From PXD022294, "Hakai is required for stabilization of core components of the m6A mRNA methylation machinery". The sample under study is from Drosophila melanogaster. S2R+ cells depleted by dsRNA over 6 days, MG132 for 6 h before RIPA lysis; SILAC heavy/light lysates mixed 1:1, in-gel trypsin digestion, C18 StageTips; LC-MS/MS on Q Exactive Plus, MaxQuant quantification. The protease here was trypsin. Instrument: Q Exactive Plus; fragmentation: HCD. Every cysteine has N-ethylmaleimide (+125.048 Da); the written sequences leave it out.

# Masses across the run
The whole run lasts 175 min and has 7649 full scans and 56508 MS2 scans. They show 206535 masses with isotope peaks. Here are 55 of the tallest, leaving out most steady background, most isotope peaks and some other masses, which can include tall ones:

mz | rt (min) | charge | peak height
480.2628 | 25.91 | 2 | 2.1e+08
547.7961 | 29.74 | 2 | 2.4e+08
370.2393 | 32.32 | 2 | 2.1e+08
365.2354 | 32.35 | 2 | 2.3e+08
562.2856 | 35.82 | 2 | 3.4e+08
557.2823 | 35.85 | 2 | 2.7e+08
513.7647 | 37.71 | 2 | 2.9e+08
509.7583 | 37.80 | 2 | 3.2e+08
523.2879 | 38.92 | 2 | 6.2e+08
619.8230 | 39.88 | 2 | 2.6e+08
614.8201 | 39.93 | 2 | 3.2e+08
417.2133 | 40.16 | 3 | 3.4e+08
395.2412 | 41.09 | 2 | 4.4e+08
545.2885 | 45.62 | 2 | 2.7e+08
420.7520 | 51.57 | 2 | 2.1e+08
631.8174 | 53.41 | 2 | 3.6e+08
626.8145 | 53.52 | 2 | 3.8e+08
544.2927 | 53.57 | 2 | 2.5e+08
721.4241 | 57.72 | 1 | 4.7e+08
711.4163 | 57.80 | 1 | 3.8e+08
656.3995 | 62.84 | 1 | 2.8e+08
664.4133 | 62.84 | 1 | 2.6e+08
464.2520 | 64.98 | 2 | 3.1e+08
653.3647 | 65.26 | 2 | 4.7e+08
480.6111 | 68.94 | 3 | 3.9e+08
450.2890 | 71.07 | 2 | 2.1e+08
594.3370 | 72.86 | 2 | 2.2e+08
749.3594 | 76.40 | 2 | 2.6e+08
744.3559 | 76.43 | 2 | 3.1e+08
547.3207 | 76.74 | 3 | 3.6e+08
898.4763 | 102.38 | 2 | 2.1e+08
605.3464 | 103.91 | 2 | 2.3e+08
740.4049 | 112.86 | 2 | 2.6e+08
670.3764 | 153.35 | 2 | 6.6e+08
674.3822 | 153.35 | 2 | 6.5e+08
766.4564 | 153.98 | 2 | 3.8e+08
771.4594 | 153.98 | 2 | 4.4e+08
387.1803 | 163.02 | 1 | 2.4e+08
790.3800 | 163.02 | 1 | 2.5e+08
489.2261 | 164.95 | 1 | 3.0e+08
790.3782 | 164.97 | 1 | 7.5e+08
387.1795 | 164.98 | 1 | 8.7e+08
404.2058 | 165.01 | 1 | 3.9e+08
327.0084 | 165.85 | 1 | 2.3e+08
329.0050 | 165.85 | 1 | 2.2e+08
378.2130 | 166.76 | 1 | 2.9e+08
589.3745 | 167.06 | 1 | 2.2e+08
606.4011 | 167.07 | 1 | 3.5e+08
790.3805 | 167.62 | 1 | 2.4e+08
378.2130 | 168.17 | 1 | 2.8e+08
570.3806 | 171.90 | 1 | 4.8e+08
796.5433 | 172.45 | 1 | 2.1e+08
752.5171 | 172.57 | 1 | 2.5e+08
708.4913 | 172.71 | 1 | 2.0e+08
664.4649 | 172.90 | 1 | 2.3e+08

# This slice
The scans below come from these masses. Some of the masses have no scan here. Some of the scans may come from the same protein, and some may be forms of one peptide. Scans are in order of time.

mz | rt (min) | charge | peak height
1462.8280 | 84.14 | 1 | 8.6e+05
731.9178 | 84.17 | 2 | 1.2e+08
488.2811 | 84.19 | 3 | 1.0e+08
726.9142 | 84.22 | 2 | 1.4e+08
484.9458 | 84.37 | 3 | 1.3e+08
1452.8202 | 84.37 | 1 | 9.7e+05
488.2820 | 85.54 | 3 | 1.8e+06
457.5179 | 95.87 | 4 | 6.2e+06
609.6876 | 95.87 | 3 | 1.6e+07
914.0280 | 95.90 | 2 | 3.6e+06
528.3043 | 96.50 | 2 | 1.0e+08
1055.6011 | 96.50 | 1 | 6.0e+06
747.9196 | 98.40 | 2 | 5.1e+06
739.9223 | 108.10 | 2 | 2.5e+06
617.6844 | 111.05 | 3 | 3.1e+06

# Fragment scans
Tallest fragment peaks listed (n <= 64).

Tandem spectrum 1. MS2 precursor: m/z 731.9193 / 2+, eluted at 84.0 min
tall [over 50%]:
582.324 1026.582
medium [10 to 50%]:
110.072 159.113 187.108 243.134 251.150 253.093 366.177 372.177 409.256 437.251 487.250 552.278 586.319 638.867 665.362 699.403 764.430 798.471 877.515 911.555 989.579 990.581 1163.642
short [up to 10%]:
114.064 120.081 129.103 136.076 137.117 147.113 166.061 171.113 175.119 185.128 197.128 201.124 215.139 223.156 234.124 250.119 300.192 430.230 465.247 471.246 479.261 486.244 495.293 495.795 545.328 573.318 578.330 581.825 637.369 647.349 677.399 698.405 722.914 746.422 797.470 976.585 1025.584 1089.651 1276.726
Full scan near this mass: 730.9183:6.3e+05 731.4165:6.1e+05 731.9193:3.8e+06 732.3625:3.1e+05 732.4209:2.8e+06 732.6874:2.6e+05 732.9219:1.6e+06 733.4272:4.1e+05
Best candidate: SVIHDIVLVGGSTR[+10.0083] [99%]
From: Heat shock 70 kDa protein cognate 4 (Hsc70-4, P11147)
Interpreted peaks: 185.128 y1; 430.230 y4; 487.250 y5; 586.319 y6; 699.403 y7; 798.471 y8; 911.555 y9; 1026.582 y10; 1163.642 y11; 582.324 y11^2+; 1276.726 y12; 638.867 y12^2+; 187.108 b2; 300.192 b3; 437.251 b4; 552.278 b5; 665.362 b6; 764.430 b7; 877.515 b8; 976.585 b9; 573.318 y11-18^2+; 647.349 b6-18; 746.422 b7-18; 159.113 a2; 409.256 a4; 637.369 a6; 722.914 precursor-18^2+; 223.156 IH-28 internal; 251.150 IH internal; 253.093 HD internal; 366.177 IHD internal; 465.247 VIHD internal; 479.261 IHDI internal; 110.072 imm. H

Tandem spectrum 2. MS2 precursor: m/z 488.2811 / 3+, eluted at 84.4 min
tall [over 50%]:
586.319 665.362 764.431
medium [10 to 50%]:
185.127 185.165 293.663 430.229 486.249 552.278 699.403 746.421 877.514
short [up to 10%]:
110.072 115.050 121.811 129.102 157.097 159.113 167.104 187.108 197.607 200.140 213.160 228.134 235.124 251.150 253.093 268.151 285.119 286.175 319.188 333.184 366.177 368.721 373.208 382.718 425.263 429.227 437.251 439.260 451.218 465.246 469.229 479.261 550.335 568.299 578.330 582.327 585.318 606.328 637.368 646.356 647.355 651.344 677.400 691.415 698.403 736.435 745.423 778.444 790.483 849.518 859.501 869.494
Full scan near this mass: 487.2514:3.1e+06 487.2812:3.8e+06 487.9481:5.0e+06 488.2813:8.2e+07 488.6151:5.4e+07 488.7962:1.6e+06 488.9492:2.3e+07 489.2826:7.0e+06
Same neutral mass as scan 1, at another charge and at about the same time. The peaks in common include that scan's b6, b7, b8, y1, y4, y6, y7 and y11^2+.
Best candidate: SVIHDIVLVGGSTR[+10.0083] [99%]
From: Heat shock 70 kDa protein cognate 4 (Hsc70-4, P11147)
Interpreted peaks: 185.127 y1; 286.175 y2; 373.208 y3; 430.229 y4; 586.319 y6; 293.663 y6^2+; 699.403 y7; 582.327 y11^2+; 187.108 b2; 437.251 b4; 552.278 b5; 665.362 b6; 333.184 b6^2+; 764.431 b7; 382.718 b7^2+; 877.514 b8; 439.260 b8^2+; 235.124 y5-18^2+; 647.355 b6-18; 746.421 b7-18; 859.501 b8-18; 159.113 a2; 637.368 a6; 736.435 a7; 849.518 a8; 115.050 GG internal; 129.102 VG-28 internal; 157.097 VG internal; 185.165 VI-28 internal; 213.160 VI internal; 251.150 IH internal; 253.093 HD internal; 366.177 IHD internal; 465.246 VIHD internal; 479.261 IHDI internal; 110.072 imm. H

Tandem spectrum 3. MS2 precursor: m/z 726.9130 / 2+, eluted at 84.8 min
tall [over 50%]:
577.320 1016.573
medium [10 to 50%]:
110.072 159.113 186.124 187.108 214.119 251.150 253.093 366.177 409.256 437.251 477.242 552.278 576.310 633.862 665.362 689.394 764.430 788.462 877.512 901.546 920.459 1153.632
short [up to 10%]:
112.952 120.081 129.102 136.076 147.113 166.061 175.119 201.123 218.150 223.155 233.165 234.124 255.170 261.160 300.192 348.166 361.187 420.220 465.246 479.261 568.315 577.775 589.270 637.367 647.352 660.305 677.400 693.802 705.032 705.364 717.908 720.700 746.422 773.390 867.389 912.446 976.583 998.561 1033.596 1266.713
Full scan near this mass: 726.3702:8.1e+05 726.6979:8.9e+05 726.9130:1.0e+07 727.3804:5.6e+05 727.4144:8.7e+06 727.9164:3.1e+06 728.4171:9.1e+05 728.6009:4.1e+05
Compared with scan 2, the neutral mass is about 10.01 Da lighter. Recurring here: scan 2's b2, b4, b5, b6, b7 and b8. Moved by the same mass, divided by the ion's charge: that scan's y1 to 175.119, y4 to 420.220, y6 to 576.310, y7 to 689.394, y11^2+ to 577.320.
Best candidate: SVIHDIVLVGGSTR [99%]
From: Heat shock 70 kDa protein cognate 4 (Hsc70-4, P11147)
Interpreted peaks: 175.119 y1; 420.220 y4; 477.242 y5; 576.310 y6; 689.394 y7; 788.462 y8; 901.546 y9; 1016.573 y10; 1153.632 y11; 577.320 y11^2+; 1266.713 y12; 633.862 y12^2+; 187.108 b2; 300.192 b3; 437.251 b4; 552.278 b5; 665.362 b6; 764.430 b7; 877.512 b8; 976.583 b9; 1033.596 b10; 998.561 y10-18; 568.315 y11-18^2+; 647.352 b6-18; 746.422 b7-18; 159.113 a2; 409.256 a4; 637.367 a6; 717.908 precursor-18^2+; 214.119 VGG internal; 223.155 IH-28 internal; 251.150 IH internal; 253.093 HD internal; 366.177 IHD internal; 465.246 VIHD internal; 479.261 IHDI internal; 110.072 imm. H

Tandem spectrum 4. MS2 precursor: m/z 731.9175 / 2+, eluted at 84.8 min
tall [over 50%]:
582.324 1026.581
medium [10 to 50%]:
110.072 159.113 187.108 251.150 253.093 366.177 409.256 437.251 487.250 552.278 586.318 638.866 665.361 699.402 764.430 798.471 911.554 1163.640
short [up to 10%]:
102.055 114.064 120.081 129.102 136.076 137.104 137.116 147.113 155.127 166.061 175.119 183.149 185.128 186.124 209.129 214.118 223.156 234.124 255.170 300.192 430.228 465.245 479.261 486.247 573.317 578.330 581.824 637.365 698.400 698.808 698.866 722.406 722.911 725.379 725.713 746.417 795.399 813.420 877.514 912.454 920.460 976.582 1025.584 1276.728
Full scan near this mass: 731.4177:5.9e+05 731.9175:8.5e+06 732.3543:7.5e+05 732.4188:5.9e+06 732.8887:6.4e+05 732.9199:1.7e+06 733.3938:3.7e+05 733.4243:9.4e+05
The same neutral mass as scan 2, in a different charge state and at about the same time. The peaks in common include scan 2's b6, b7, b8, y1, y4, y6, y7 and y11^2+.
Best candidate: SVIHDIVLVGGSTR[+10.0083] [99%]
From: Heat shock 70 kDa protein cognate 4 (Hsc70-4, P11147)
Interpreted peaks: 185.128 y1; 430.228 y4; 487.250 y5; 586.318 y6; 699.402 y7; 798.471 y8; 911.554 y9; 1026.581 y10; 1163.640 y11; 582.324 y11^2+; 1276.728 y12; 638.866 y12^2+; 187.108 b2; 300.192 b3; 437.251 b4; 552.278 b5; 665.361 b6; 764.430 b7; 877.514 b8; 976.582 b9; 573.317 y11-18^2+; 746.417 b7-18; 159.113 a2; 409.256 a4; 637.365 a6; 722.911 precursor-18^2+; 214.118 VGG internal; 223.156 IH-28 internal; 251.150 IH internal; 253.093 HD internal; 366.177 IHD internal; 465.245 VIHD internal; 479.261 IHDI internal; 110.072 imm. H

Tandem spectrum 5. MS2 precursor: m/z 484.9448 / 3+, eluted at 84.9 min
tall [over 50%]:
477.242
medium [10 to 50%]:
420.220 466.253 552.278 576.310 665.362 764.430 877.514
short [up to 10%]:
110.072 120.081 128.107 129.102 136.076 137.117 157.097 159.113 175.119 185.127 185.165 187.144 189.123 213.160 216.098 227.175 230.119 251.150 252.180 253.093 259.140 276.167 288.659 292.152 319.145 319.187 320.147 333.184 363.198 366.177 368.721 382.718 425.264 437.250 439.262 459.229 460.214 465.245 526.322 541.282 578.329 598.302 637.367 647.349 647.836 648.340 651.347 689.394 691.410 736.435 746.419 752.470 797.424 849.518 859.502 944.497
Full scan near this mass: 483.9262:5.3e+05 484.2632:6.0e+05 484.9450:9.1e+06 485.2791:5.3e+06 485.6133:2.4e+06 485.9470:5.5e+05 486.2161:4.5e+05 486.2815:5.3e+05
Same neutral mass as scan 3, at another charge and at about the same time. The peaks in common include scan 3's b6, b7, b8, y1, y4, y5, y6 and y7.
Best candidate: SVIHDIVLVGGSTR [99%]
From: Heat shock 70 kDa protein cognate 4 (Hsc70-4, P11147)
Interpreted peaks: 175.119 y1; 276.167 y2; 363.198 y3; 420.220 y4; 477.242 y5; 576.310 y6; 288.659 y6^2+; 689.394 y7; 437.250 b4; 552.278 b5; 665.362 b6; 333.184 b6^2+; 764.430 b7; 382.718 b7^2+; 877.514 b8; 439.262 b8^2+; 259.140 y2-17; 459.229 y5-18; 460.214 y5-17; 230.119 y5-18^2+; 647.349 b6-18; 746.419 b7-18; 859.502 b8-18; 159.113 a2; 637.367 a6; 736.435 a7; 849.518 a8; 129.102 VG-28 internal; 157.097 VG internal; 185.165 VI-28 internal; 213.160 VI internal; 251.150 IH internal; 253.093 HD internal; 366.177 IHD internal; 465.245 VIHD internal; 110.072 imm. H

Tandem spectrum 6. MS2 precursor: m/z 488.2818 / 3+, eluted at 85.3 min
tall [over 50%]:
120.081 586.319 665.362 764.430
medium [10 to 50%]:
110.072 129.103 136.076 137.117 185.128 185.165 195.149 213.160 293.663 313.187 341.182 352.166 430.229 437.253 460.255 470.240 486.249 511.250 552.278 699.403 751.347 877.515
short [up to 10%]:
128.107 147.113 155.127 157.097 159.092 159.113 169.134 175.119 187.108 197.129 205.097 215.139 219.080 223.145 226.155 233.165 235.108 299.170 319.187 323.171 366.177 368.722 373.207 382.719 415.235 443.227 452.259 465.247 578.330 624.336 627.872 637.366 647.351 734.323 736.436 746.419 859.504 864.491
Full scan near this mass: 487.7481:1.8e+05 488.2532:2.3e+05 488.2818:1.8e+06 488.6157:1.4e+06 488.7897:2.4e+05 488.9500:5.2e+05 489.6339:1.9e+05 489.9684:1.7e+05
Same neutral mass as scan 1, at another charge. Shared peaks include scan 1's b5, b6, b7, b8, y1, y4, y6 and y7.
Best candidate: SVIHDIVLVGGSTR[+10.0083] [99%]
From: Heat shock 70 kDa protein cognate 4 (Hsc70-4, P11147)
Interpreted peaks: 185.128 y1; 373.207 y3; 430.229 y4; 586.319 y6; 293.663 y6^2+; 699.403 y7; 187.108 b2; 437.253 b4; 552.278 b5; 665.362 b6; 764.430 b7; 382.719 b7^2+; 877.515 b8; 647.351 b6-18; 746.419 b7-18; 859.504 b8-18; 159.113 a2; 637.366 a6; 736.436 a7; 129.103 VG-28 internal; 157.097 VG internal; 185.165 VI-28 internal; 213.160 VI internal; 366.177 IHD internal; 465.247 VIHD internal; 110.072 imm. H

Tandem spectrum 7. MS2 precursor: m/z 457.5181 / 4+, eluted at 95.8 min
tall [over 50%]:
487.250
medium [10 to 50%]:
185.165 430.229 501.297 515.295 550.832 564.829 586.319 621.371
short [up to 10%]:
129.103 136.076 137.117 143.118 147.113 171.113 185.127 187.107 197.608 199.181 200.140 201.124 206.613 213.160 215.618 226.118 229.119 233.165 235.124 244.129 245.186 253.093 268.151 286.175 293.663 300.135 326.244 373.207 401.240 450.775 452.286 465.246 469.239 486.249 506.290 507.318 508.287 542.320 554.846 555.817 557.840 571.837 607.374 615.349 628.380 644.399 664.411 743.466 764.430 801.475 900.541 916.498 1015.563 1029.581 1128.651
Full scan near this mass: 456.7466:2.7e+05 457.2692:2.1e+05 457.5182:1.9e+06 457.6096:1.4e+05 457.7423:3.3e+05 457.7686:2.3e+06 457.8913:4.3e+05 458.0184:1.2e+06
Against scan 1, the neutral mass is about 364.22 Da heavier. The peaks in common include scan 1's y1, y4, y5 and y6. Moved by the same mass: that scan's b3 to 664.411 (b6 here), b4 to 801.475 (b7 here), b5 to 916.498 (b8 here), b6 to 1029.581 (b9 here), b7 to 1128.651 (b10 here).
Best candidate: LDK[+8.0142]SVIHDIVLVGGSTR[+10.0083] [99%]
From: Heat shock 70 kDa protein cognate 4 (Hsc70-4, P11147)
Interpreted peaks: 185.127 y1; 286.175 y2; 373.207 y3; 187.107 y3^2+; 430.229 y4; 215.618 y4^2+; 487.250 y5; 244.129 y5^2+; 586.319 y6; 293.663 y6^2+; 229.119 b2; 664.411 b6; 801.475 b7; 401.240 b7^2+; 916.498 b8; 1029.581 b9; 515.295 b9^2+; 1128.651 b10; 564.829 b10^2+; 621.371 b11^2+; 206.613 y4-18^2+; 469.239 y5-18; 235.124 y5-18^2+; 506.290 b9-18^2+; 201.124 a2; 185.165 VI-28 internal; 213.160 VI internal; 253.093 HD internal; 326.244 IVL internal; 465.246 VIHD internal

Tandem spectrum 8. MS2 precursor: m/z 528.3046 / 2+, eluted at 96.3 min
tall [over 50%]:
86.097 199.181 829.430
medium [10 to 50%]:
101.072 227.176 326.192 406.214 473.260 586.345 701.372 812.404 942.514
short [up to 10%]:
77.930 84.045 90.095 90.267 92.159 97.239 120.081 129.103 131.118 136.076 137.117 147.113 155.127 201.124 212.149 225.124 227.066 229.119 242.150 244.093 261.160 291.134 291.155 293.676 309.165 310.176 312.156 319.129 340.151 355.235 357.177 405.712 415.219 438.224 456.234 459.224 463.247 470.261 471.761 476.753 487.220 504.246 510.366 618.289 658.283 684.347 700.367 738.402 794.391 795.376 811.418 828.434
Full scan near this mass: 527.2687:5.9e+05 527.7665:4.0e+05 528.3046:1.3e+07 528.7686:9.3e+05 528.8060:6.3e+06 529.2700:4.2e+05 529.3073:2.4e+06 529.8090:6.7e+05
Best candidate: LLQDLFNGK[+8.0142] [99%]
From: Heat shock 70 kDa protein cognate 4 (Hsc70-4, P11147)
Interpreted peaks: 155.127 y1; 212.149 y2; 326.192 y3; 473.260 y4; 586.345 y5; 293.676 y5^2+; 701.372 y6; 829.430 y7; 415.219 y7^2+; 942.514 y8; 471.761 y8^2+; 227.176 b2; 355.235 b3; 470.261 b4; 137.117 y1-18; 309.165 y3-17; 456.234 y4-17; 684.347 y6-17; 811.418 y7-18; 812.404 y7-17; 406.214 y7-18^2+; 463.247 y8-17^2+; 199.181 a2; 201.124 DL-28 internal; 229.119 DL internal; 242.150 LQ internal; 244.093 QD internal; 261.160 LF internal; 357.177 LQD internal; 504.246 QDLF internal; 84.045 imm. Q-17; 86.097 imm. L/I; 101.072 imm. Q; 120.081 imm. F

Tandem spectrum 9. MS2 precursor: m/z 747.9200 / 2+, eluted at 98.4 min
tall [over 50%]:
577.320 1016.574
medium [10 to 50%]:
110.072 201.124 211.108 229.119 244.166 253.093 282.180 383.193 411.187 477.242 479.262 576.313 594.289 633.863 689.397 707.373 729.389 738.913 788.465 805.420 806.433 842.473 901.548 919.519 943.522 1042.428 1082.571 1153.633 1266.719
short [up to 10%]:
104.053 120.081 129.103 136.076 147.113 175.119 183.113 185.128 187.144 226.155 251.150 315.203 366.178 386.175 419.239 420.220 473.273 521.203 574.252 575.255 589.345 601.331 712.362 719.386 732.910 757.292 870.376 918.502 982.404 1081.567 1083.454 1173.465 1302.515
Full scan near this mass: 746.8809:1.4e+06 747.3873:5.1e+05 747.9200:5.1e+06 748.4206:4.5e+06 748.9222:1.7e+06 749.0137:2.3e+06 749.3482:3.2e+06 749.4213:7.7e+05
Relative to scan 5, the neutral mass is about 42.01 Da heavier. Shared peaks include scan 5's y1, y4, y5, y6 and y7. Moved by the same mass: scan 5's b4 to 479.262, b5 to 594.289, b6 to 707.373, b8 to 919.519.
Best candidate: [+42.0106]-SVIHDIVLVGGSTR [80%]
From: Heat shock 70 kDa protein cognate 4 (Hsc70-4, P11147), if the peptide is right
Interpreted peaks: 175.119 y1; 420.220 y4; 477.242 y5; 576.313 y6; 689.397 y7; 788.465 y8; 901.548 y9; 1016.574 y10; 1153.633 y11; 577.320 y11^2+; 1266.719 y12; 633.863 y12^2+; 229.119 b2; 479.262 b4; 594.289 b5; 707.373 b6; 919.519 b8; 211.108 b2-18; 601.331 b12-18^2+; 201.124 a2; 738.913 precursor-18^2+; 251.150 IH internal; 253.093 HD internal; 366.178 IHD internal; 110.072 imm. H

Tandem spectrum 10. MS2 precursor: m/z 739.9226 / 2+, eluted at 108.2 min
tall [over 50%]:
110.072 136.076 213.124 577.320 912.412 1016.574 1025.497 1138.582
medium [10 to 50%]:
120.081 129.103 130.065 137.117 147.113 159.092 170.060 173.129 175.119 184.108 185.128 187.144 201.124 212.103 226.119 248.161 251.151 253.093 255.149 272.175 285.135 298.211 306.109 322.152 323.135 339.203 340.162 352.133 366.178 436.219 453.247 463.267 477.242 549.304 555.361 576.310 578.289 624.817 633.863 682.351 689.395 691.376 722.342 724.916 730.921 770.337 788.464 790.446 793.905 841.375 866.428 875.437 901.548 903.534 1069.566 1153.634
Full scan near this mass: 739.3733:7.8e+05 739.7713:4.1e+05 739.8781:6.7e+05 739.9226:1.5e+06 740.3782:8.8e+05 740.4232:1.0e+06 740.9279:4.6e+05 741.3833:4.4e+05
Against scan 5, the neutral mass is about 26.02 Da heavier. The peaks in common include scan 5's y1, y5, y6 and y7. Shifted by that mass: scan 5's b4 to 463.267, b5 to 578.289, b6 to 691.376, b7 to 790.446, b8 to 903.534.
Best candidate: [+26.0157]-SVIHDIVLVGGSTR [60%]
From: Heat shock 70 kDa protein cognate 4 (Hsc70-4, P11147), if the peptide is right
Interpreted peaks: 175.119 y1; 477.242 y5; 576.310 y6; 689.395 y7; 788.464 y8; 901.548 y9; 1016.574 y10; 1153.634 y11; 577.320 y11^2+; 633.863 y12^2+; 213.124 b2; 463.267 b4; 578.289 b5; 691.376 b6; 790.446 b7; 903.534 b8; 185.128 a2; 298.211 a3; 730.921 precursor-18^2+; 251.151 IH internal; 253.093 HD internal; 366.178 IHD internal; 110.072 imm. H

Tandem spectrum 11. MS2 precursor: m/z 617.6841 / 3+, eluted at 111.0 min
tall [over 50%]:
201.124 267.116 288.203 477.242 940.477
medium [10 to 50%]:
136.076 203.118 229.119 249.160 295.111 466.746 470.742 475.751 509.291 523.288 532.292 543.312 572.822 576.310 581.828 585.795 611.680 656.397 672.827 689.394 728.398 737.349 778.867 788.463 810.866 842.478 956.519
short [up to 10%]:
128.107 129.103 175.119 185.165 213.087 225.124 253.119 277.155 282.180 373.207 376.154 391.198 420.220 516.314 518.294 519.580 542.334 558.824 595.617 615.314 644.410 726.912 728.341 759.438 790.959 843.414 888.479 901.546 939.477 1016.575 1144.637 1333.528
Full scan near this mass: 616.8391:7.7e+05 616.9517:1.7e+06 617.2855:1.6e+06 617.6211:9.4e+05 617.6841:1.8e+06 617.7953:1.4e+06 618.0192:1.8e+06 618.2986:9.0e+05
Best candidate: not identified

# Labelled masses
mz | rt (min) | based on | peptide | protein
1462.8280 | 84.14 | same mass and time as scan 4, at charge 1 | SVIHDIVLVGGSTR[+10.0083] | Hsc70-4
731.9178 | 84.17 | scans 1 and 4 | SVIHDIVLVGGSTR[+10.0083] | Hsc70-4
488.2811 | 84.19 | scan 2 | SVIHDIVLVGGSTR[+10.0083] | Hsc70-4
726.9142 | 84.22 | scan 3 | SVIHDIVLVGGSTR | Hsc70-4
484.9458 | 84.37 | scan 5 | SVIHDIVLVGGSTR | Hsc70-4
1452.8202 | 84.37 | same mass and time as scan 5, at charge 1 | SVIHDIVLVGGSTR | Hsc70-4
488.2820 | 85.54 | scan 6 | SVIHDIVLVGGSTR[+10.0083] | Hsc70-4
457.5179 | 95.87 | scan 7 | LDK[+8.0142]SVIHDIVLVGGSTR[+10.0083] | Hsc70-4
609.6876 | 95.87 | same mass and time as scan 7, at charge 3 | LDK[+8.0142]SVIHDIVLVGGSTR[+10.0083] | Hsc70-4
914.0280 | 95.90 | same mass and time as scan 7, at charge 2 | LDK[+8.0142]SVIHDIVLVGGSTR[+10.0083] | Hsc70-4
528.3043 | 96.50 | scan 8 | LLQDLFNGK[+8.0142] | Hsc70-4
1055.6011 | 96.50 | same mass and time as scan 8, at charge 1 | LLQDLFNGK[+8.0142] | Hsc70-4
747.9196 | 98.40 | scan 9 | [+42.0106]-SVIHDIVLVGGSTR (uncertain) | Hsc70-4, if the peptide is right
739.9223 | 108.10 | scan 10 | [+26.0157]-SVIHDIVLVGGSTR (uncertain) | Hsc70-4, if the peptide is right
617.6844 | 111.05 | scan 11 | unknown | -

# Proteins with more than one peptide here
- Scans 1, 2, 3, 4, 5, 6, 7 and 8: 3 peptides of Heat shock 70 kDa protein cognate 4 (Hsc70-4, P11147). These scans cover residues 326-342 and 349-357 of its 651 residues. Scans 9 and 10 may belong here too.